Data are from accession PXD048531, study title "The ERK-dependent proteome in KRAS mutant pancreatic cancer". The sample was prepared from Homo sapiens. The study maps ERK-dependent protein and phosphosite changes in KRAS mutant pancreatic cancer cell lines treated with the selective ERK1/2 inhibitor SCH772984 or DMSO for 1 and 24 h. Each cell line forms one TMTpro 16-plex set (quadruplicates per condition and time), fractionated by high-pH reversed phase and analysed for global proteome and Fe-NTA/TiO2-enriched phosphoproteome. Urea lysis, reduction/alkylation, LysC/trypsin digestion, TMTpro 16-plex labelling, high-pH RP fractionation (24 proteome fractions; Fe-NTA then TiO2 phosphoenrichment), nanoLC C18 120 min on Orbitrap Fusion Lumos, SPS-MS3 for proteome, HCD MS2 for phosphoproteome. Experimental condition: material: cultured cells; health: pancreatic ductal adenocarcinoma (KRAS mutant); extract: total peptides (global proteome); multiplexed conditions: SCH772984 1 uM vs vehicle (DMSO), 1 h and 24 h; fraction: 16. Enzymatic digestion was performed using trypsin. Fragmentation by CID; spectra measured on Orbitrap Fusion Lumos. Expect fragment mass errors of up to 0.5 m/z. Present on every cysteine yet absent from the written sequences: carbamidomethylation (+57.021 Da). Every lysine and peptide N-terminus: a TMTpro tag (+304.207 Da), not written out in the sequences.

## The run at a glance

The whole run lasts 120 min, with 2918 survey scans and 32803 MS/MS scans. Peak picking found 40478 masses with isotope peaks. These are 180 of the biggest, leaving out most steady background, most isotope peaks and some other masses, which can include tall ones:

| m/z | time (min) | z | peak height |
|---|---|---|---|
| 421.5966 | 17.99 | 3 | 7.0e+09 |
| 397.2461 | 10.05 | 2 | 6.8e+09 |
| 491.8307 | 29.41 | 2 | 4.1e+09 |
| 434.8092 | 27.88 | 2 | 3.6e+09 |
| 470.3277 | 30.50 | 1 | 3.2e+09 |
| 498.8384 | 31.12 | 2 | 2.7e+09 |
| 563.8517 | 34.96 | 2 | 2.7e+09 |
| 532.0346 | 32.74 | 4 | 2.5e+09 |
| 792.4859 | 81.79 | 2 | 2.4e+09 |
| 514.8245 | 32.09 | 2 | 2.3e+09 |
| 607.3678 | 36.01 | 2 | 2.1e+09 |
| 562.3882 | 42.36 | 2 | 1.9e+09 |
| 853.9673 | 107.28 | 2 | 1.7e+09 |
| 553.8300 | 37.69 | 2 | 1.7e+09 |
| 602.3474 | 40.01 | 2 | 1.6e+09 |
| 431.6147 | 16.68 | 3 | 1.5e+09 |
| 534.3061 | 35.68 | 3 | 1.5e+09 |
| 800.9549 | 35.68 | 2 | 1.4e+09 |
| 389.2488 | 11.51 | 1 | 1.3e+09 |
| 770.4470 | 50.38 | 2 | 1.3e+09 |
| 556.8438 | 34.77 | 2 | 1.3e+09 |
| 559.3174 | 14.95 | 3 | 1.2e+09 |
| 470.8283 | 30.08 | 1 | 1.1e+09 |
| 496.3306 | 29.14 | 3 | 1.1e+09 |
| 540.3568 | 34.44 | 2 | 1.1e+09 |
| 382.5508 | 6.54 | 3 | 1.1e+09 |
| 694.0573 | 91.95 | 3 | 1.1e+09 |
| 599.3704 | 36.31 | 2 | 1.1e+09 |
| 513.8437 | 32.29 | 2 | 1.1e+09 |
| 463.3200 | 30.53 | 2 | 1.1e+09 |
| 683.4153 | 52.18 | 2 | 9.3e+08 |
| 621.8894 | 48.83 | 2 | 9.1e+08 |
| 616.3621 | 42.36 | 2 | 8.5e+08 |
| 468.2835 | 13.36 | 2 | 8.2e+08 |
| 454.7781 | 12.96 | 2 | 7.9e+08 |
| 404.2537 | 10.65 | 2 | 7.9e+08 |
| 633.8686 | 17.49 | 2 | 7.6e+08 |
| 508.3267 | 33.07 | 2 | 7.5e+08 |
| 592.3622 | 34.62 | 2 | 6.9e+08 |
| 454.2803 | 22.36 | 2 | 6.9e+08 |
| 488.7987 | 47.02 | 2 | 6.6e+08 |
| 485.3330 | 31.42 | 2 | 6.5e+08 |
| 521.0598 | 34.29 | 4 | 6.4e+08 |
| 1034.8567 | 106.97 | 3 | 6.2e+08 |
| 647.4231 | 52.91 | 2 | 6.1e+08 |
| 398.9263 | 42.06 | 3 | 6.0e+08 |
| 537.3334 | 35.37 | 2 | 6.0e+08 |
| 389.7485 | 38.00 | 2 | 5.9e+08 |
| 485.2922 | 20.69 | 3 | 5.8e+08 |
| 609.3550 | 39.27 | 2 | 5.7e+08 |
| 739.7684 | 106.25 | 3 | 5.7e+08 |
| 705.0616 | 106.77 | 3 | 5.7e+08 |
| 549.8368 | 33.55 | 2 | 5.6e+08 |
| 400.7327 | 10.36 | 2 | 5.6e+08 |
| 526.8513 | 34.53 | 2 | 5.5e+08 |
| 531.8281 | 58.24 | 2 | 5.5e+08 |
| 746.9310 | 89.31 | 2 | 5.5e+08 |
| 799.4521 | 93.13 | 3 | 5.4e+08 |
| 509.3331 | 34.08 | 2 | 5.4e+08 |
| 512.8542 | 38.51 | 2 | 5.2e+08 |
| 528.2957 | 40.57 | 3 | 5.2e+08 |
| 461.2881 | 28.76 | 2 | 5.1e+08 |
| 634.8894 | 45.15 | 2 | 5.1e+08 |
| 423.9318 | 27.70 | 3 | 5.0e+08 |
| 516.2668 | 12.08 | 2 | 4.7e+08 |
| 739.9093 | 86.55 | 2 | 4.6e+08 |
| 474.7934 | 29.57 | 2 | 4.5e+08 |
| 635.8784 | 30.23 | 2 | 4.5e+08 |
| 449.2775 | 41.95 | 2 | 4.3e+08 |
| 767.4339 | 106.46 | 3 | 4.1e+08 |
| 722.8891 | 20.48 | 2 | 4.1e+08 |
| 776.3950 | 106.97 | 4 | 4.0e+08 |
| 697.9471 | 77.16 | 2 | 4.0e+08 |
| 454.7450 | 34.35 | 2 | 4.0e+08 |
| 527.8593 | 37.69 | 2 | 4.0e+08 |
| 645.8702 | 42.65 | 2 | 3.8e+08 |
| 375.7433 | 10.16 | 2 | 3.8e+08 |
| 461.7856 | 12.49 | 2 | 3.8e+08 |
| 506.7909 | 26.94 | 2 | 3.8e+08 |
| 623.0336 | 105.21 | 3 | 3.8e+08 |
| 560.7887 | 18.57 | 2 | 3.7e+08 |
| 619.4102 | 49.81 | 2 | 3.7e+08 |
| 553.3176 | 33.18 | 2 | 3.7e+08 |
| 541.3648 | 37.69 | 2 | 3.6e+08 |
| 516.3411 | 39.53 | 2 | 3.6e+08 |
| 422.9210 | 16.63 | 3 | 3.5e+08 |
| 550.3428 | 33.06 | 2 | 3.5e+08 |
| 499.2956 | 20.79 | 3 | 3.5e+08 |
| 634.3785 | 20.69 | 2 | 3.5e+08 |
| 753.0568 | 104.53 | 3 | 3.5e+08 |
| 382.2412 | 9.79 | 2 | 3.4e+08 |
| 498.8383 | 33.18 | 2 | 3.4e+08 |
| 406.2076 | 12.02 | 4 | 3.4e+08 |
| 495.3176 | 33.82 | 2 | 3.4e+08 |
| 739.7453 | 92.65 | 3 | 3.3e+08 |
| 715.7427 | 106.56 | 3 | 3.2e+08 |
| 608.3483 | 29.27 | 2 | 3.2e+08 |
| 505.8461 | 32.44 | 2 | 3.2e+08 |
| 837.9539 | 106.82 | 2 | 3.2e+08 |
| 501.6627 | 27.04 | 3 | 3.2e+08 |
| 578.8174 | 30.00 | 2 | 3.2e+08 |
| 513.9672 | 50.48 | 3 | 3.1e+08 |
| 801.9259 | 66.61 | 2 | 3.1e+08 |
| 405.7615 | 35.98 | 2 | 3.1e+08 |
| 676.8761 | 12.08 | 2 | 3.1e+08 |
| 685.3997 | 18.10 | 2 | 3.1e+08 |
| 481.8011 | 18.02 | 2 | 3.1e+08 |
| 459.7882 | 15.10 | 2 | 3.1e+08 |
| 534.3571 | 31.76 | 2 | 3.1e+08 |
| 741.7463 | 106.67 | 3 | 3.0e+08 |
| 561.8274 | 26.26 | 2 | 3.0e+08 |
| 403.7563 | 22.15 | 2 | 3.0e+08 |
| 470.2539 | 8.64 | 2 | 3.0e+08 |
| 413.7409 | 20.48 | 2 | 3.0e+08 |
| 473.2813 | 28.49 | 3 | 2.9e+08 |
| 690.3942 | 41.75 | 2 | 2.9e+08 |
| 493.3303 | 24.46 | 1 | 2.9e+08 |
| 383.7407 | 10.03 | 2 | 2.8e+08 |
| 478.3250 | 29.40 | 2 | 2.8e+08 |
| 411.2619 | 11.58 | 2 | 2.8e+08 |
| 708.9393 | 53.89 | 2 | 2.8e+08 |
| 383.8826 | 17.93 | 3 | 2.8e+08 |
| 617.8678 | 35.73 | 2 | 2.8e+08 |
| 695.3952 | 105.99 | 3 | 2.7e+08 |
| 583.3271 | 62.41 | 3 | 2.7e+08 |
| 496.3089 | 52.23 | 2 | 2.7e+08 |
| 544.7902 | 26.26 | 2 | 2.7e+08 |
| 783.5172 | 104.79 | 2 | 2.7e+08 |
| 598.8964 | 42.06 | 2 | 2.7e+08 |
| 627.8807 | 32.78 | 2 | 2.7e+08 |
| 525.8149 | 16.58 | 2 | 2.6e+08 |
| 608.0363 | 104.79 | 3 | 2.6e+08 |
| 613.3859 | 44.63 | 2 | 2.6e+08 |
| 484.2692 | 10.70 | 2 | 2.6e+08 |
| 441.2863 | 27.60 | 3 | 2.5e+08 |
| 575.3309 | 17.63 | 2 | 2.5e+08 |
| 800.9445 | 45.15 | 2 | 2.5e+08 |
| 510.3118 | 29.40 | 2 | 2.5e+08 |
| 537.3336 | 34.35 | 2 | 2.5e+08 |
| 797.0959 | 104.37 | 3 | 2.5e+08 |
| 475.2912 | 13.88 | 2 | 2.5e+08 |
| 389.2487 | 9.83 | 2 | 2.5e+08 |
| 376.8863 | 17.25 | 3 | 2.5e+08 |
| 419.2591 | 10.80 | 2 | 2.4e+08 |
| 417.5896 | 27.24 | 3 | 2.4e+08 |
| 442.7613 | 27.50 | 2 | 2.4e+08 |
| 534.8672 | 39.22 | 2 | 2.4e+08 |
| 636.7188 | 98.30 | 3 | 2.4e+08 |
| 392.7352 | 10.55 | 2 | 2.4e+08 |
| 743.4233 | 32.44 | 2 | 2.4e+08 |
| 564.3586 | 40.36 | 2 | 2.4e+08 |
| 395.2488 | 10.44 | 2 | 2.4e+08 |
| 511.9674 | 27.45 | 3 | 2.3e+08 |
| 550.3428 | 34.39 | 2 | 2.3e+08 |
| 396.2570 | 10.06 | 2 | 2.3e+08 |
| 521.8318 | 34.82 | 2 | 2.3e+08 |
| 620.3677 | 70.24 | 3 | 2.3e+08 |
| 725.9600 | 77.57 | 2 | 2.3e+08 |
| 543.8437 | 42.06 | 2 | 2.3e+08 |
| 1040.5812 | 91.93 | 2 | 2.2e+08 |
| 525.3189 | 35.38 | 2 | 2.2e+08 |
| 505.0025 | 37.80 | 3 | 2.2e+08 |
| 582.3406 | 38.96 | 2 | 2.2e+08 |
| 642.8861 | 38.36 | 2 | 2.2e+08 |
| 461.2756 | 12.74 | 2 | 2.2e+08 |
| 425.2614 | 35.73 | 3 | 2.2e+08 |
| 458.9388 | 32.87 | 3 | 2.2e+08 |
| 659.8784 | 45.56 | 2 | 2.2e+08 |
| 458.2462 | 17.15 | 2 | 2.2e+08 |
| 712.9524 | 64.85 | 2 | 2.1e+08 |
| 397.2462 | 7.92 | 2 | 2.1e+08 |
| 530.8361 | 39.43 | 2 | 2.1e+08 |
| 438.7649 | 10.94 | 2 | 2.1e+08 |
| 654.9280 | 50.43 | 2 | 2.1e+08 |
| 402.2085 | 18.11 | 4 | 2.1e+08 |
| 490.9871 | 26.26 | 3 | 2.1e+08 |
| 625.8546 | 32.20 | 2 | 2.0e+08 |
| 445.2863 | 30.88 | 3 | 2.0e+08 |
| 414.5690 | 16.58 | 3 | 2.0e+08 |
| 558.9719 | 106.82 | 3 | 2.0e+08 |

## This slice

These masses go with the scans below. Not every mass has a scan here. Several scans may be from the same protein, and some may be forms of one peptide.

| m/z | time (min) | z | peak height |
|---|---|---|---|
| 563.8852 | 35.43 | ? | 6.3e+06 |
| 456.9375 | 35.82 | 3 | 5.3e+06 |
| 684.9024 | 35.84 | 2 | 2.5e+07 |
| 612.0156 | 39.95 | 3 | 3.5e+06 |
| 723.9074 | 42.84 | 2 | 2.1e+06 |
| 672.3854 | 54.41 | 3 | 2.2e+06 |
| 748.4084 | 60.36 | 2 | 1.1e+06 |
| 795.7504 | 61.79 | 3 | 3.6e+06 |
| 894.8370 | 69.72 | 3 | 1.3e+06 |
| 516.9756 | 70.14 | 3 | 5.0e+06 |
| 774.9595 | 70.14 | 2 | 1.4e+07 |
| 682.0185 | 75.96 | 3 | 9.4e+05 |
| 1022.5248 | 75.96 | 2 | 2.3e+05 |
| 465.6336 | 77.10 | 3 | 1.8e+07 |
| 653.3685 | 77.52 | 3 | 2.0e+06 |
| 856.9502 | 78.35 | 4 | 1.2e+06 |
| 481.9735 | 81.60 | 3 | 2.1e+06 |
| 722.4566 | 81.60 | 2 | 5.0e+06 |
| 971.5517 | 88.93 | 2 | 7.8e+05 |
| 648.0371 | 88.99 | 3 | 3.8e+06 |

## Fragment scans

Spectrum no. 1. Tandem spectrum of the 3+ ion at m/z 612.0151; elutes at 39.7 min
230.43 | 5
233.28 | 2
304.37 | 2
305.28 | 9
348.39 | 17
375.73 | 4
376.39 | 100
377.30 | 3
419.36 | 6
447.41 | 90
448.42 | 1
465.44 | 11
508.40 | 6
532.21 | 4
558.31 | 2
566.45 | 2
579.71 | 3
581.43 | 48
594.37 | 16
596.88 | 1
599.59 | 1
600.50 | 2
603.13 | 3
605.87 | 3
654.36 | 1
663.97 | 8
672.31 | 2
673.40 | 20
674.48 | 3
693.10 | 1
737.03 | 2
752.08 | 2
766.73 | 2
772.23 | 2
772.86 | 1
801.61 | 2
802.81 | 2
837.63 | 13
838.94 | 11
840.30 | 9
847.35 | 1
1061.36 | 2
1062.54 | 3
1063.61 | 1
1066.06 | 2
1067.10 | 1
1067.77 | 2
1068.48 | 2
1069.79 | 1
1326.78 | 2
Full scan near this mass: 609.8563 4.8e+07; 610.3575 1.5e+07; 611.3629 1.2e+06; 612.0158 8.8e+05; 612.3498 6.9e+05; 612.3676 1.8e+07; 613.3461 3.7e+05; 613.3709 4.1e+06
Labelled peaks:
508.40  y2
1062.54  y7
532.21  y7²⁺
581.43  y8²⁺
737.03  y11²⁺
673.40  b4
663.97  b10²⁺
674.48  b4+i
1063.61  y7+i
Candidates:
  GPVDVPGREDGK | 0.99

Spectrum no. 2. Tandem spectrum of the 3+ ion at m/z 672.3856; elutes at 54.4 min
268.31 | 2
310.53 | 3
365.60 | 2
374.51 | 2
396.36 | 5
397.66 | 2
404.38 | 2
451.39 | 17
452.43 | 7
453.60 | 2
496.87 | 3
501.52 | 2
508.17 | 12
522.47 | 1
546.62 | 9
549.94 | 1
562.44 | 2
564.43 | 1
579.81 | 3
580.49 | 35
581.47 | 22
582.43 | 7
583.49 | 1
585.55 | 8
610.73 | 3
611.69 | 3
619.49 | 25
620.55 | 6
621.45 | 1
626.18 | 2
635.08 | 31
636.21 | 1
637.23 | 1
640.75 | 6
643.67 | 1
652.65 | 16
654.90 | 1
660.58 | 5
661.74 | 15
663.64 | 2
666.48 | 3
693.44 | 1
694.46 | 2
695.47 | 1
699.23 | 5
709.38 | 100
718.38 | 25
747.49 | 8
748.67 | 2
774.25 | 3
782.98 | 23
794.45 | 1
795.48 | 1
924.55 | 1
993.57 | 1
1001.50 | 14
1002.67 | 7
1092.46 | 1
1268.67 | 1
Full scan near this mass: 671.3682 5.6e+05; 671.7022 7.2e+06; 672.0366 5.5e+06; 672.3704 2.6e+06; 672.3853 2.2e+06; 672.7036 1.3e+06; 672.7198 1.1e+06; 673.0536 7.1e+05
Labelled peaks:
451.39  y1
619.49  y3
310.53  y3²⁺
374.51  y4²⁺
508.17  y7²⁺
404.38  b1
1001.50  b7
585.55  b9²⁺
635.08  b10²⁺
699.23  b11²⁺
782.98  b13²⁺
666.48  prec-H2O³⁺
620.55  y3+i
1002.67  b7+i
Candidates:
  VPEADGQPAVQPAK | 0.99

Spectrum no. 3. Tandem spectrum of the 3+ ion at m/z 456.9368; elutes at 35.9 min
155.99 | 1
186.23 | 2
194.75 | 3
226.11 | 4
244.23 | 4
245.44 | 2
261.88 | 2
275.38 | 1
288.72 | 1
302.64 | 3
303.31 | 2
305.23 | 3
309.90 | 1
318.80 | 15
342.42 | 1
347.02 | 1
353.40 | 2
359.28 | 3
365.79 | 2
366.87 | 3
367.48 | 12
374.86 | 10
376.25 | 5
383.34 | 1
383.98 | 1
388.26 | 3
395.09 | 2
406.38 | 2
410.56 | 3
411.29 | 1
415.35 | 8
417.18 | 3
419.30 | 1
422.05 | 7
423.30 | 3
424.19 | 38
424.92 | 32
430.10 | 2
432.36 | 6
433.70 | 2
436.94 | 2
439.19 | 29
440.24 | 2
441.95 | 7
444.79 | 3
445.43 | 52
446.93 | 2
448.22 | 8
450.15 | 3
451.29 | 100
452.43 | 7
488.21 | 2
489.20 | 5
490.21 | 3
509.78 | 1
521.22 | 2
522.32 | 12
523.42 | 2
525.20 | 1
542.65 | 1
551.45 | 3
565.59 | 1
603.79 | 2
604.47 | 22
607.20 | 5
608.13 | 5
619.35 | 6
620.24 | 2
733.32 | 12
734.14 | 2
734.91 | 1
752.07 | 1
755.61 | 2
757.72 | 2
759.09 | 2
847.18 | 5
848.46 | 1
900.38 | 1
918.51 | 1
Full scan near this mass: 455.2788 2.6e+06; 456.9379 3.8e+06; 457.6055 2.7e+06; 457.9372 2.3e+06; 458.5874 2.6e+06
Labelled peaks:
451.29  y1
522.32  y2
318.80  y3²⁺
376.25  b1
489.20  b2
604.47  b3
733.32  b4
367.48  b4²⁺
424.19  b5²⁺
619.35  y3-NH3
415.35  b5-H2O²⁺
452.43  y1+i
523.42  y2+i
620.24  y3-NH3+i
734.14  b4+i
Candidates:
  ALDENAK | 0.99

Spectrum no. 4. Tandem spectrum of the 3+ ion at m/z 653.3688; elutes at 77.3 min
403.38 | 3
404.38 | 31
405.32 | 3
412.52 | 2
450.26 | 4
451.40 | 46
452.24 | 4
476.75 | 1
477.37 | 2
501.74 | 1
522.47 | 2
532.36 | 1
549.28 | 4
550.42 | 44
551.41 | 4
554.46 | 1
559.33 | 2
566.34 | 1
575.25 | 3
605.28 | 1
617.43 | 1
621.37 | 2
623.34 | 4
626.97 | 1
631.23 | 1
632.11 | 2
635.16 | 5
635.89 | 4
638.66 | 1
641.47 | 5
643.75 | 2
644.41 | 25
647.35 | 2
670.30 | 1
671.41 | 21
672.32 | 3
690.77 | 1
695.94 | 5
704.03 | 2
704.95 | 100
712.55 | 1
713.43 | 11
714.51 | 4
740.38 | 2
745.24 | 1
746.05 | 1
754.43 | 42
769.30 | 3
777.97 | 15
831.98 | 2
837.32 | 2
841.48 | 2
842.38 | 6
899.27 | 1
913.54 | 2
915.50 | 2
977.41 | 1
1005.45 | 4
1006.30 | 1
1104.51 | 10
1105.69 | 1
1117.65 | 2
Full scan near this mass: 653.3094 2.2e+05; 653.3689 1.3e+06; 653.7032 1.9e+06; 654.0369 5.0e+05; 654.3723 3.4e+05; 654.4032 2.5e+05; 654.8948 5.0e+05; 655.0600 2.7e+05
Labelled peaks:
451.40  y1
550.42  y2
713.43  y3
522.47  y6²⁺
644.41  y8²⁺
777.97  y11²⁺
404.38  b1
671.41  b4
915.50  b6
623.34  b9²⁺
704.95  b10²⁺
754.43  b11²⁺
695.94  b10-H2O²⁺
405.32  b1+i
452.24  y1+i
551.41  y2+i
672.32  b4+i
714.51  y3+i
Candidates:
  VPGLPM[+15.9949]SDQYVK | 0.99

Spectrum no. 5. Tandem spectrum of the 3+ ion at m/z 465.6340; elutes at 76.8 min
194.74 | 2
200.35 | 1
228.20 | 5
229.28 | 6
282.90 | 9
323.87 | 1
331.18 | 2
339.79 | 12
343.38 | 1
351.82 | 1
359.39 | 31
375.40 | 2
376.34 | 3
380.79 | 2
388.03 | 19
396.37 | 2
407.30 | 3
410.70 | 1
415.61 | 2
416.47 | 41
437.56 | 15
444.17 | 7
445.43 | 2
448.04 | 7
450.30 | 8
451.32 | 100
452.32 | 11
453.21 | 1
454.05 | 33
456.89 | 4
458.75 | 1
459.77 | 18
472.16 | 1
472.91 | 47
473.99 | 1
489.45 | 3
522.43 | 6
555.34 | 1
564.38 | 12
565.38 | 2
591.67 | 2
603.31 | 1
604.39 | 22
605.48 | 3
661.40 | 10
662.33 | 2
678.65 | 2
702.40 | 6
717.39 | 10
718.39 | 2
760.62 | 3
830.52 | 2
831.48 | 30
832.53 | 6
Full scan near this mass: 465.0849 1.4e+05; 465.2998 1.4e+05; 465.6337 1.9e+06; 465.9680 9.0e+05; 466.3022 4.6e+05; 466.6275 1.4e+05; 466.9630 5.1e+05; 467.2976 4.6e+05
Labelled peaks:
451.32  y1
564.38  y2
282.90  y2²⁺
339.79  y3²⁺
454.05  y5²⁺
376.34  b1
489.45  b2
604.39  b3
717.39  b4
359.39  b4²⁺
831.48  b5
416.47  b5²⁺
472.91  b6²⁺
661.40  y3-NH3
407.30  b5-H2O²⁺
459.77  prec-H2O³⁺
452.32  y1+i
565.38  y2+i
605.48  b3+i
662.33  y3-NH3+i
718.39  b4+i
832.53  b5+i
Candidates:
  ALDINIK | 0.85
  ALDLNLK | 0.15

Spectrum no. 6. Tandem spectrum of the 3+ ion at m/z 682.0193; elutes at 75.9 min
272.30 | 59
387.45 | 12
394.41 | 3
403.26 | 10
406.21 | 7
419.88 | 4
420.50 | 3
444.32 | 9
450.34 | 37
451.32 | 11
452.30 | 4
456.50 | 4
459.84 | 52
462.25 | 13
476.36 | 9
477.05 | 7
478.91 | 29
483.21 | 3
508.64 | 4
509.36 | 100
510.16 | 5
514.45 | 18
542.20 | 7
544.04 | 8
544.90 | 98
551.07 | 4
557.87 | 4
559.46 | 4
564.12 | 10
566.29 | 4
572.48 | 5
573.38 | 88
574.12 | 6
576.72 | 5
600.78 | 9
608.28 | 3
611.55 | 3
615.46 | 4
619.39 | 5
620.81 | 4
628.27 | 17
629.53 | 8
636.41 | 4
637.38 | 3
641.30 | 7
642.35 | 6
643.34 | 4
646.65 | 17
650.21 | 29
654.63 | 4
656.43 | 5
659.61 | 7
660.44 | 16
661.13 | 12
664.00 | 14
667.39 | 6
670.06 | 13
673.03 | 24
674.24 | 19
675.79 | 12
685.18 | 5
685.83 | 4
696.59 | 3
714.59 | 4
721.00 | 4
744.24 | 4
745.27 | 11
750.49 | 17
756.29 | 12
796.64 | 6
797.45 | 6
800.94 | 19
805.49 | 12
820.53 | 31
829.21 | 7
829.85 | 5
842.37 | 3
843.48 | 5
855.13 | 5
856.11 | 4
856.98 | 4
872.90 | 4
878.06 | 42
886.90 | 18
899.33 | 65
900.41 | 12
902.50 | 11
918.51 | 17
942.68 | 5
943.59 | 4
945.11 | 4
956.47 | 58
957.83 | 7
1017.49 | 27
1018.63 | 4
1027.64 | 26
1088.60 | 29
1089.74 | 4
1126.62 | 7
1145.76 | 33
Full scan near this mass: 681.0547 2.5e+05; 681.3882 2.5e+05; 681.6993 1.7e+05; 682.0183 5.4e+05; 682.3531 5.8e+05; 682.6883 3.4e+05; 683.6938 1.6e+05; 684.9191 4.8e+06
Labelled peaks:
272.30  y2
444.32  y4
745.27  y7
899.33  y9
450.34  y9²⁺
956.47  y10
478.91  y10²⁺
1027.64  y11
514.45  y11²⁺
1126.62  y12
564.12  y12²⁺
619.39  b3
805.49  b4
918.51  b5
459.84  b5²⁺
1017.49  b6
509.36  b6²⁺
1088.60  b7
1145.76  b8
573.38  b8²⁺
650.21  b10²⁺
750.49  b12²⁺
800.94  b13²⁺
886.90  b15²⁺
820.53  b14-H2O²⁺
878.06  b15-H2O²⁺
544.90  b7²⁺ or y5
900.41  y9+i
1018.63  b6+i
1089.74  b7+i
Candidates:
  EANWLVAGPGAETGDPR | 0.99

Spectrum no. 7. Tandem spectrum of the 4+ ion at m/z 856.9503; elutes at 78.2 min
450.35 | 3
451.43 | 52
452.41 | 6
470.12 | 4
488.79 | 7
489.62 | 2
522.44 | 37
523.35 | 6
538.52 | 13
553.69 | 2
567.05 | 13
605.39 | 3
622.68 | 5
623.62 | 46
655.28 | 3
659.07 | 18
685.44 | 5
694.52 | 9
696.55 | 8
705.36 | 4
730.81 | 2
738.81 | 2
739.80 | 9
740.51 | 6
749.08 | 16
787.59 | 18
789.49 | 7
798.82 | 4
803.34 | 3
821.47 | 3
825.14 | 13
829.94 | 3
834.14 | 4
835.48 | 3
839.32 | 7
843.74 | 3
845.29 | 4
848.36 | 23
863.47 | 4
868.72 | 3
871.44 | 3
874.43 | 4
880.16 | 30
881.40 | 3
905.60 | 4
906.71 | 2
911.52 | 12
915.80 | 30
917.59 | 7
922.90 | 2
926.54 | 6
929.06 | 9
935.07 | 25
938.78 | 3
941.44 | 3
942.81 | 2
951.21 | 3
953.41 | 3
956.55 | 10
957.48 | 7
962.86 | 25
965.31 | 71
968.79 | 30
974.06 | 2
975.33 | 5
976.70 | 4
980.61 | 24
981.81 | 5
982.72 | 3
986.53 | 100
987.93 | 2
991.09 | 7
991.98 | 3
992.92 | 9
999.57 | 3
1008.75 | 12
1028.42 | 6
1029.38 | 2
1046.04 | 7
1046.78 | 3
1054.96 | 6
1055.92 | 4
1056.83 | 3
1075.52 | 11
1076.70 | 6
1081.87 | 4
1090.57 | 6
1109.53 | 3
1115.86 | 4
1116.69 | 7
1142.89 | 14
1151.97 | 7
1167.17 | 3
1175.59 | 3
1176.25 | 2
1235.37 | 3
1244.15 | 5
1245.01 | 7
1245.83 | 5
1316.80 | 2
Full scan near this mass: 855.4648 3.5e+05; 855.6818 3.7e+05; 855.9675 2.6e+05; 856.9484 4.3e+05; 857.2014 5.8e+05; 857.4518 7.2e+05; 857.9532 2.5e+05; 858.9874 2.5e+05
Labelled peaks:
451.43  y1
522.44  y2
623.62  y3
694.52  y4
749.08  y12²⁺
863.47  b6
976.70  b7
1075.52  b8
538.52  b8²⁺
567.05  b9²⁺
1316.80  b11
659.07  b11²⁺
787.59  b13²⁺
880.16  b15²⁺
915.80  b16²⁺
965.31  b17²⁺
1008.75  b18²⁺
825.14  y14-H2O²⁺
1142.89  b21-H2O²⁺
452.41  y1+i
523.35  y2+i
1076.70  b8+i
Candidates:
  NTGSAQLVGLAQENAAVSNTAGQDEATAK | 0.99

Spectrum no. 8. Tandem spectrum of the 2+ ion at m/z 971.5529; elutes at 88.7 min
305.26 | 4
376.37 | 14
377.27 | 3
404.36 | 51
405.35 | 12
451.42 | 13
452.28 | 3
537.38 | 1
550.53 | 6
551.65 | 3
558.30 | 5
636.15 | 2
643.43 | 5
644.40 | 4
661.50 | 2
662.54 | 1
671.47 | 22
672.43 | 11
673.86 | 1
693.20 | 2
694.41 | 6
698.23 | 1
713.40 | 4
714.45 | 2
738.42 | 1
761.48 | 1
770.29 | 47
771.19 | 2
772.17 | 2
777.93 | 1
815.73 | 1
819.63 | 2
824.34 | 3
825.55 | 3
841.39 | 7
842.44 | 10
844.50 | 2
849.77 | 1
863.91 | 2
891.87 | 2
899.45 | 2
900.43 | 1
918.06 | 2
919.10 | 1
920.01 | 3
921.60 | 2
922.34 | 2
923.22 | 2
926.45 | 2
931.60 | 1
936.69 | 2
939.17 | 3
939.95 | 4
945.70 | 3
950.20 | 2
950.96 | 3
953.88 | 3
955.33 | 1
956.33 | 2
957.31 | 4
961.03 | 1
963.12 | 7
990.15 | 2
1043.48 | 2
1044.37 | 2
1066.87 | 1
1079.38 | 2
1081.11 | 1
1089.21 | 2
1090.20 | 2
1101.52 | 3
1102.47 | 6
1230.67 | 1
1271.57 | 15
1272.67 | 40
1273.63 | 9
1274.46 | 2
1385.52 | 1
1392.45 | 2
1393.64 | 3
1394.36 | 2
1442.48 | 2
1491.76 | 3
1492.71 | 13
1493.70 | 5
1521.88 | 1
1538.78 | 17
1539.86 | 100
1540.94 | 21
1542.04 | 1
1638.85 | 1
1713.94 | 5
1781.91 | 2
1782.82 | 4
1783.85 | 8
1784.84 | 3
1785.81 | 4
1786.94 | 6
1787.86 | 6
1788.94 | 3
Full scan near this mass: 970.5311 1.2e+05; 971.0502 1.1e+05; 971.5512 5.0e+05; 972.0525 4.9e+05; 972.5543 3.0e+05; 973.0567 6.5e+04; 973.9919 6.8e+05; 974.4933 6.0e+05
Relative to scan 4, this peptide measures about 15.99 Da lighter. The peaks in common include that scan's b1, b4, y1, y2 and y3. Moved by the same mass, divided by the ion's charge: scan 4's y11²⁺ to 770.29.
Labelled peaks:
451.42  y1
550.53  y2
713.40  y3
841.39  y4
1271.57  y8
1538.78  y11
770.29  y11²⁺
404.36  b1
558.30  b3
671.47  b4
1101.52  b8
1491.76  b11
824.34  y4-NH3
376.37  a1
643.43  a4
405.35  b1+i
452.28  y1+i
551.65  y2+i
672.43  b4+i
714.45  y3+i
Candidates:
  VPGLPMSDQYVK | 0.99

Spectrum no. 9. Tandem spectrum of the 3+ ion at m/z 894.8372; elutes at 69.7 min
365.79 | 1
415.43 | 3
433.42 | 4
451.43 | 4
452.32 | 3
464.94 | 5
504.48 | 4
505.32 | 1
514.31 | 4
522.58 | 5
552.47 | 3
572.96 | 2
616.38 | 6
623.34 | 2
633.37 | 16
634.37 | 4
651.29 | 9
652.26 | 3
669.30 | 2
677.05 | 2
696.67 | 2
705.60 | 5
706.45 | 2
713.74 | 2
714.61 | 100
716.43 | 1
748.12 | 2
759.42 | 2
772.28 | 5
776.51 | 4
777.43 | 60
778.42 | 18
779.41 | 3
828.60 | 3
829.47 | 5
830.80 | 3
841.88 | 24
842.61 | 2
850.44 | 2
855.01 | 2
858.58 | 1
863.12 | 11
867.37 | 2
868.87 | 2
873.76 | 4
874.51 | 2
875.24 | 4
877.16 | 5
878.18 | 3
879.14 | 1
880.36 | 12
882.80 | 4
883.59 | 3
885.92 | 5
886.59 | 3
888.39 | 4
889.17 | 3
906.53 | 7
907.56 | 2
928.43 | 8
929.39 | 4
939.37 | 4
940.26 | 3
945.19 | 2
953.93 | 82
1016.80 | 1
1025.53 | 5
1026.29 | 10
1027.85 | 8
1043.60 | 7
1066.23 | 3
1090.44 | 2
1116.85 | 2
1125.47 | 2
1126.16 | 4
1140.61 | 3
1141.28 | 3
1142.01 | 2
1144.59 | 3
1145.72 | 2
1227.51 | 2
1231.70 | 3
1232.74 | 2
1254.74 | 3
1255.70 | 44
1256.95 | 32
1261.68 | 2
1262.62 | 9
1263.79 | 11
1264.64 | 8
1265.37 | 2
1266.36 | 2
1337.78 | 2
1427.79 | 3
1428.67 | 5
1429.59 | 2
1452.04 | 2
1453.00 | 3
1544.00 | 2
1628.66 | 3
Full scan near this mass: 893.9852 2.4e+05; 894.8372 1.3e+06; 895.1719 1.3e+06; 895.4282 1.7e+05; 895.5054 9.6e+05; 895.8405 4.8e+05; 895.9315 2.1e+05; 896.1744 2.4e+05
Labelled peaks:
451.43  y1
552.47  y2
777.43  y4
906.53  y5
1043.60  y6
1144.59  y7
1231.70  y8
1427.79  y10
714.61  y10²⁺
828.60  y12²⁺
633.37  b3
829.47  b5
1140.61  b8
1255.70  b9
677.05  b10²⁺
953.93  b15²⁺
1066.23  b17²⁺
880.36  b14-H2O²⁺ or b14-NH3²⁺
634.37  b3+i
778.42  y4+i
907.56  y5+i
1145.72  y7+i
1232.74  y8+i
Candidates:
  QAEPVVVLDPVSTHEPQTK | 0.99

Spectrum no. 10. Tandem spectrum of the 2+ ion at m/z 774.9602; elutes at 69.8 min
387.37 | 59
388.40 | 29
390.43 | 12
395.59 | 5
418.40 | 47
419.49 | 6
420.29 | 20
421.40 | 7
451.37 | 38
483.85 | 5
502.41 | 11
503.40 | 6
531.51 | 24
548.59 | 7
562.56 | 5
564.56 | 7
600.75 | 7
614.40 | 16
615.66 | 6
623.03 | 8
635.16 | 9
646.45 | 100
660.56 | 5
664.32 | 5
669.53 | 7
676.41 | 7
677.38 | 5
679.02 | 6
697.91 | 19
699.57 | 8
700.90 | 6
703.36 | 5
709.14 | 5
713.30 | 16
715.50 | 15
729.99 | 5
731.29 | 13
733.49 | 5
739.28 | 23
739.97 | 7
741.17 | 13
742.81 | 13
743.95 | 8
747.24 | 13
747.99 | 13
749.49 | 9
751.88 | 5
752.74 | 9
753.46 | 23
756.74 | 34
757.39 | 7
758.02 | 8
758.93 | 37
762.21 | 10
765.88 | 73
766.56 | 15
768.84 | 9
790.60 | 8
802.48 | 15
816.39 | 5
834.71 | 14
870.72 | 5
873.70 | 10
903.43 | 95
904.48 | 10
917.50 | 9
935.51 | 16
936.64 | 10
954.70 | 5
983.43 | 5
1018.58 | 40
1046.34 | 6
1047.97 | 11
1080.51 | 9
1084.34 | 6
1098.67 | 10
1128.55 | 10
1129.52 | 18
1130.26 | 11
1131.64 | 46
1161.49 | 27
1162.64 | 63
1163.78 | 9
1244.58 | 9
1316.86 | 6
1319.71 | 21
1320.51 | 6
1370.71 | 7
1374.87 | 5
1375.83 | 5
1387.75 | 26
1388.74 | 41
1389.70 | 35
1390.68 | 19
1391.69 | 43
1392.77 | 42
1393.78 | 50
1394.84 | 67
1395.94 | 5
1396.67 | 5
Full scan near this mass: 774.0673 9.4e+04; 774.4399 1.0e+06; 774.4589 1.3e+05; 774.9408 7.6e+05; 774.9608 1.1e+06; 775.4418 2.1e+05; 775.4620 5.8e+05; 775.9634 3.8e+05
Labelled peaks:
451.37  y1
614.40  y2
715.50  y3
802.48  y4
903.43  y5
1018.58  y6
1131.64  y7
418.40  b1
531.51  b2
646.45  b3
935.51  b6
1098.67  b7
917.50  b6-H2O
390.43  a1
765.88  prec-H2O²⁺
419.49  b1+i
904.48  y5+i
936.64  b6+i
Candidates:
  LLDTSTYK | 0.99

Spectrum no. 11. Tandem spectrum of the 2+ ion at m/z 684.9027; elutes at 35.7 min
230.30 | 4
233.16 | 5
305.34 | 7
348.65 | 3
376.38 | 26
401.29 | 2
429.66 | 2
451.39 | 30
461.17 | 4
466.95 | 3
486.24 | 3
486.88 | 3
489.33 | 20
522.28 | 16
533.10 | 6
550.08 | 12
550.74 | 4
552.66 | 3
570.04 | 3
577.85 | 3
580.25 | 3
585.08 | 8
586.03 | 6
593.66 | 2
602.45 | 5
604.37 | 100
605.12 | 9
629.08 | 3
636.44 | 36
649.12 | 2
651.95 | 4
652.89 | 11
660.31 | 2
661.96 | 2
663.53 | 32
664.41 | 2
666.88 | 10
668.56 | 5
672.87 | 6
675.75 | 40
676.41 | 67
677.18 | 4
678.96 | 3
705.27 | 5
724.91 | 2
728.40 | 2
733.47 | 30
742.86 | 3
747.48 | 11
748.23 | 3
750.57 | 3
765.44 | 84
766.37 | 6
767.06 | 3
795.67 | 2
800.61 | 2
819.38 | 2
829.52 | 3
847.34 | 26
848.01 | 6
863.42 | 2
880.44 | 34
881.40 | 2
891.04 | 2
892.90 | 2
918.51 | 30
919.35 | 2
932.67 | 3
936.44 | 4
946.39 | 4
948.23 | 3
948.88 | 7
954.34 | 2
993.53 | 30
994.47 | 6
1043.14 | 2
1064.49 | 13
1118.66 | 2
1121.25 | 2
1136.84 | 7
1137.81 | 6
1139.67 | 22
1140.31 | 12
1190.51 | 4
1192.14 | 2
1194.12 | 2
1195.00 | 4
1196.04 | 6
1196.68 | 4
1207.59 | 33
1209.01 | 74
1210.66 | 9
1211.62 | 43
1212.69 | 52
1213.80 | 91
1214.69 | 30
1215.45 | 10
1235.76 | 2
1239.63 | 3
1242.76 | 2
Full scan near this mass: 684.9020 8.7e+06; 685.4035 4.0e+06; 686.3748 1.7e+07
Same neutral mass as scan 3, in a different charge state and at about the same time. The peaks in common include scan 3's b1, b2, b3, b4, y1 and y2.
Labelled peaks:
451.39  y1
522.28  y2
636.44  y3
765.44  y4
880.44  y5
993.53  y6
376.38  b1
489.33  b2
604.37  b3
733.47  b4
847.34  b5
918.51  b6
747.48  y4-H2O
863.42  y5-NH3
829.52  b5-H2O
675.75  prec-H2O²⁺
766.37  y4+i
881.40  y5+i
919.35  b6+i
994.47  y6+i
Candidates:
  ALDENAK | 0.99

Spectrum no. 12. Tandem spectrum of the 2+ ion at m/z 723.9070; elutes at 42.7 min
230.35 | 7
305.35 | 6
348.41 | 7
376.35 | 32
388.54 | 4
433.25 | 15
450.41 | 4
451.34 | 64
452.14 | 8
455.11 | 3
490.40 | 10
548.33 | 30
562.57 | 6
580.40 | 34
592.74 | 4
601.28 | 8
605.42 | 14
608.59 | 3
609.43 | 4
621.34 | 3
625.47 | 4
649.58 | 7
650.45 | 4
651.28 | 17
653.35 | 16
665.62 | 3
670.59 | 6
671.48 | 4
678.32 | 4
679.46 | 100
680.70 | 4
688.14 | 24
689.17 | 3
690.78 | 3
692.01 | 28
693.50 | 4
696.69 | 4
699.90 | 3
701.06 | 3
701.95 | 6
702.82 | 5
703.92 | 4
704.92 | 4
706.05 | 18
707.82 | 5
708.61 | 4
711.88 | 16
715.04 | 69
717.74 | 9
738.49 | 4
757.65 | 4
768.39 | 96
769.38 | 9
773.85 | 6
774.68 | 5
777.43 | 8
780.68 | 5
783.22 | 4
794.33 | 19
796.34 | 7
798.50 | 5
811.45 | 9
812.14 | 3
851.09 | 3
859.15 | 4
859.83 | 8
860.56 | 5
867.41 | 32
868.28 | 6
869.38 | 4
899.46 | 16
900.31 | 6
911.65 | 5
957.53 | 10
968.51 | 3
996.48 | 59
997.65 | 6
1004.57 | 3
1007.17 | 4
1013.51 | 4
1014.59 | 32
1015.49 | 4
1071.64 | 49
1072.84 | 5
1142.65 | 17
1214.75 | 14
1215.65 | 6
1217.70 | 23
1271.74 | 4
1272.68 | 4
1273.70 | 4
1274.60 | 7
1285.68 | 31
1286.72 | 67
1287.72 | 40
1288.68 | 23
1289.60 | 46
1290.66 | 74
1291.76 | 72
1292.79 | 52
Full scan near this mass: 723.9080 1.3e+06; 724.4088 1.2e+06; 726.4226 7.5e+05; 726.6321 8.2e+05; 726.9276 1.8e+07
Labelled peaks:
451.34  y1
580.40  y2
651.28  y3
798.50  y4
899.46  y5
1014.59  y6
433.25  b1
548.33  b2
867.41  b5
996.48  b6
621.34  a3
968.51  a6
715.04  prec-H2O²⁺
868.28  b5+i
900.31  y5+i
997.65  b6+i
1015.49  y6+i
Candidates:
  QDTFAEK | 0.98

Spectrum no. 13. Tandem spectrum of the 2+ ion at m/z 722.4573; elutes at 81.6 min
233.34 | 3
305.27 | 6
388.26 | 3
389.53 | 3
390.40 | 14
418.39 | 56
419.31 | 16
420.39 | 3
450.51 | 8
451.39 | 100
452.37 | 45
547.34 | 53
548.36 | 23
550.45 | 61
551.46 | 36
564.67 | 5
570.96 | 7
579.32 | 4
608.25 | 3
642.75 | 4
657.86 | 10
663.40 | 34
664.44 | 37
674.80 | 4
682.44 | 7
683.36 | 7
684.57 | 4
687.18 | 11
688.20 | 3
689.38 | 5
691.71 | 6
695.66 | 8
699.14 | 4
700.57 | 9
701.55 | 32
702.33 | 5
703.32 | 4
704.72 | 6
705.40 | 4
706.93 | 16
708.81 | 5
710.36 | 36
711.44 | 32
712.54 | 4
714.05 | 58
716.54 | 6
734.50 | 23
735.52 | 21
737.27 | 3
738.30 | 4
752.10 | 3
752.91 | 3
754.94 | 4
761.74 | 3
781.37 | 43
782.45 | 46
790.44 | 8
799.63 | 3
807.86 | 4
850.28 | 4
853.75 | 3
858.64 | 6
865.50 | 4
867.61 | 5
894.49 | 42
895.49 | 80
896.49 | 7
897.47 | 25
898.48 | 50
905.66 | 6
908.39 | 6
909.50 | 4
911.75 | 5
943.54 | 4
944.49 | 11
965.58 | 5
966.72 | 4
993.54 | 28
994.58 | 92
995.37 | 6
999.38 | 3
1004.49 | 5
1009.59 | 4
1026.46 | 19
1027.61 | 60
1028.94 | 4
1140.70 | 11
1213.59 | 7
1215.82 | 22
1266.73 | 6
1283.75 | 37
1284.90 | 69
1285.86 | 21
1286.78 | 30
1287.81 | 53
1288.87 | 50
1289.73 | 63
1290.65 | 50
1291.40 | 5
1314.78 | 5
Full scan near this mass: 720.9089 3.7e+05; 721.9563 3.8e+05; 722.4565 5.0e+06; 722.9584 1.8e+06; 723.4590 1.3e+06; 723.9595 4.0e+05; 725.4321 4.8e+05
Labelled peaks:
451.39  y1
550.45  y2
663.40  y3
734.50  y4
897.47  y5
1026.46  y6
418.39  b1
547.34  b2
710.36  b3
781.37  b4
894.49  b5
993.54  b6
1009.59  y6-NH3
390.40  a1
682.44  a3
419.31  b1+i
548.36  b2+i
Candidates:
  LEYALVK | 0.98

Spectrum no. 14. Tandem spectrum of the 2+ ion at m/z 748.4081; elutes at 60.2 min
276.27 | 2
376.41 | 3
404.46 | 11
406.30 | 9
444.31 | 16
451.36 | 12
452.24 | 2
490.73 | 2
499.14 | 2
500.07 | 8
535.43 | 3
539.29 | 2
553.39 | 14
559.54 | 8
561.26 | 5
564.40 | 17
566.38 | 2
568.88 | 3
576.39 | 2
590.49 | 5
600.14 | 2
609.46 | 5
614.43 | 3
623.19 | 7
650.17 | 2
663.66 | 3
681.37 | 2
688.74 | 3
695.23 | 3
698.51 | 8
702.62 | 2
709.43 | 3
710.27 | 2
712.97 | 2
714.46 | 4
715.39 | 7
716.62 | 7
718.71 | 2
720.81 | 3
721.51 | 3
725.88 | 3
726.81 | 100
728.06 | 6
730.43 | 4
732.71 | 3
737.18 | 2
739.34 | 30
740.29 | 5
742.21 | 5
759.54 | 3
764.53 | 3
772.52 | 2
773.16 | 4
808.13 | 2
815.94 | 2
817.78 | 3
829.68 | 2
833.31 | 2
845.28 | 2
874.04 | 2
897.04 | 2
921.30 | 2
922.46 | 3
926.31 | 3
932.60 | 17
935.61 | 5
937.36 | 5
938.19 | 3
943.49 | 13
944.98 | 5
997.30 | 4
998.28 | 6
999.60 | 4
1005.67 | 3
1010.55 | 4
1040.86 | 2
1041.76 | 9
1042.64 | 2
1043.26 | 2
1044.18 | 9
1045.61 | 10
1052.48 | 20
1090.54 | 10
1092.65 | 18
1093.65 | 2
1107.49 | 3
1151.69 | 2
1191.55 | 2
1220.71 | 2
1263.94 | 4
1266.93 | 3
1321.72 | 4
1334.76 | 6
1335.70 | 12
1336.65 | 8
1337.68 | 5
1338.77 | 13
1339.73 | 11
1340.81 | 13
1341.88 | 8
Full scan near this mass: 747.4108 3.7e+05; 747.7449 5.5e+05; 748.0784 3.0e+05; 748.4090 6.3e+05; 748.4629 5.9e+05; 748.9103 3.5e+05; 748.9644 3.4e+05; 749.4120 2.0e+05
Labelled peaks:
444.31  y4
943.49  y9
1090.54  y10
406.30  b1
553.39  b2
1052.48  b7
1151.69  b8
1321.72  b10
535.43  b2-H2O
709.43  a4
739.34  prec-H2O²⁺
Candidates:
  TFPSAEDVVAR | 0.99

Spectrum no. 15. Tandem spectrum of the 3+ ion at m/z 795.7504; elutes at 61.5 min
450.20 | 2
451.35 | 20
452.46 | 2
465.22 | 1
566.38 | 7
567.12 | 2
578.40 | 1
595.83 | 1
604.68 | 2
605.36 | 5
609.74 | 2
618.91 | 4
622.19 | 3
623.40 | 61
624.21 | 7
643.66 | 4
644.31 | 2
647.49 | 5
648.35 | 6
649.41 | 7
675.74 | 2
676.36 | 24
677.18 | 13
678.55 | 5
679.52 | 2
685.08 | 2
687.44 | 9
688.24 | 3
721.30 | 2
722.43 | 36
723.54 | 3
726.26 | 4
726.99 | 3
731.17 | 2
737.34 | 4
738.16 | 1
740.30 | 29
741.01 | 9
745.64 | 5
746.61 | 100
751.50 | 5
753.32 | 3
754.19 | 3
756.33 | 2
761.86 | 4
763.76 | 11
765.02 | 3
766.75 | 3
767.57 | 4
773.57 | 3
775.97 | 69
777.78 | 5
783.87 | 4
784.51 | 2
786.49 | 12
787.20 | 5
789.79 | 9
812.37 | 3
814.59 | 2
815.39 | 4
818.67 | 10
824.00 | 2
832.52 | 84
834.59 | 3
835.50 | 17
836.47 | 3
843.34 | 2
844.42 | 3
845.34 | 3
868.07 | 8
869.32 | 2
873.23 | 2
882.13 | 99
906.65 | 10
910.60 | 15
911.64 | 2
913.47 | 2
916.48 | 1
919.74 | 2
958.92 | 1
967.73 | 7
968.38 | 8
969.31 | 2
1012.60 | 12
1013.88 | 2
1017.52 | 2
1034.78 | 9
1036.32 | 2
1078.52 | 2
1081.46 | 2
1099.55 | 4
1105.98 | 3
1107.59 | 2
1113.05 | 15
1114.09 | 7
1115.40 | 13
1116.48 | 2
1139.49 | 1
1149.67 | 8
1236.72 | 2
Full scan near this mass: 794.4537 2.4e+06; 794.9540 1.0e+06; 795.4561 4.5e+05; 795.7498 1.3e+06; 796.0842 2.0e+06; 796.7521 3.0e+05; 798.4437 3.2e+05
Labelled peaks:
451.35  y1
566.38  y2
623.40  y3
722.43  y4
835.50  y5
906.65  y6
1034.78  y7
1149.67  y8
687.44  y10²⁺
649.41  b3
812.37  b4
1012.60  b6
1099.55  b7
618.91  b8²⁺
676.36  b9²⁺
740.30  b10²⁺
775.97  b11²⁺
832.52  b12²⁺
882.13  b13²⁺
910.60  b14²⁺
605.36  y3-H2O
789.79  prec-H2O³⁺
452.46  y1+i
624.21  y3+i
723.54  y4+i
836.47  y5+i
Candidates:
  CIAYAESHDQALVGDK | 0.99

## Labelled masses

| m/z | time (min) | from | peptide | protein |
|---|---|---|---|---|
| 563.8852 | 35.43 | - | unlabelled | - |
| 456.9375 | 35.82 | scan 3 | ALDENAK | SHTN1 |
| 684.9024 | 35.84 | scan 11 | ALDENAK | SHTN1 |
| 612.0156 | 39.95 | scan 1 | GPVDVPGREDGK | SLC38A10 |
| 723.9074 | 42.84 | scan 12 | QDTFAEK | VPS13A |
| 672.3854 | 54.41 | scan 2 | VPEADGQPAVQPAK | SLC38A10 |
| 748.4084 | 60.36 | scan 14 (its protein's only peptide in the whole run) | TFPSAEDVVAR | PHF2 (rests on one peptide) |
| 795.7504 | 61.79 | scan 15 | CIAYAESHDQALVGDK | GBE1 |
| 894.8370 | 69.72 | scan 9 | QAEPVVVLDPVSTHEPQTK | SHTN1 |
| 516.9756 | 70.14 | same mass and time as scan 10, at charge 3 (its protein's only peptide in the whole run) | LLDTSTYK | PMVK (rests on one peptide) |
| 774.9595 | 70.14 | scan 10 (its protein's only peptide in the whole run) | LLDTSTYK | PMVK (rests on one peptide) |
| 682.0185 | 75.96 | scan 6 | EANWLVAGPGAETGDPR | SLC38A10 |
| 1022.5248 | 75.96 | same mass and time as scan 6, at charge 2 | EANWLVAGPGAETGDPR | SLC38A10 |
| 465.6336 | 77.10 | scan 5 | ALDINIK | VPS13A (or a close relative) |
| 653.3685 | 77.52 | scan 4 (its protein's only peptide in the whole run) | VPGLPM[+15.9949]SDQYVK | AP3D1 (rests on one peptide) |
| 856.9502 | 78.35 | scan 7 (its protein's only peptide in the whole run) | NTGSAQLVGLAQENAAVSNTAGQDEATAK | PPP1R21 (rests on one peptide) |
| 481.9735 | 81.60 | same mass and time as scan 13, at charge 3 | LEYALVK | MTR |
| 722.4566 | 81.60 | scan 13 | LEYALVK | MTR |
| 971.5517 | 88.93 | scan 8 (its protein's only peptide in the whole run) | VPGLPMSDQYVK | AP3D1 (rests on one peptide) |
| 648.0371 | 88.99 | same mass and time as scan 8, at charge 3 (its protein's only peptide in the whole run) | VPGLPMSDQYVK | AP3D1 (rests on one peptide) |

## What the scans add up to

- Scans 1, 2 and 6: 3 peptides of Solute carrier family 38 member 10 (SLC38A10, Q9HBR0). These scans cover residues 461-472, 580-593 and 909-925 of its 1119 residues.
- Scans 3, 9 and 11: 2 peptides of Shootin-1 (SHTN1, A0MZ66). These scans cover residues 265-271 and 575-593 of its 631 residues.
- Scans 5 and 12: 2 peptides of Intermembrane lipid transfer protein VPS13A (VPS13A, Q96RL7). These scans cover residues 136-142 and 1208-1214 of its 3174 residues. 1 of the peptides could also come from a close relative.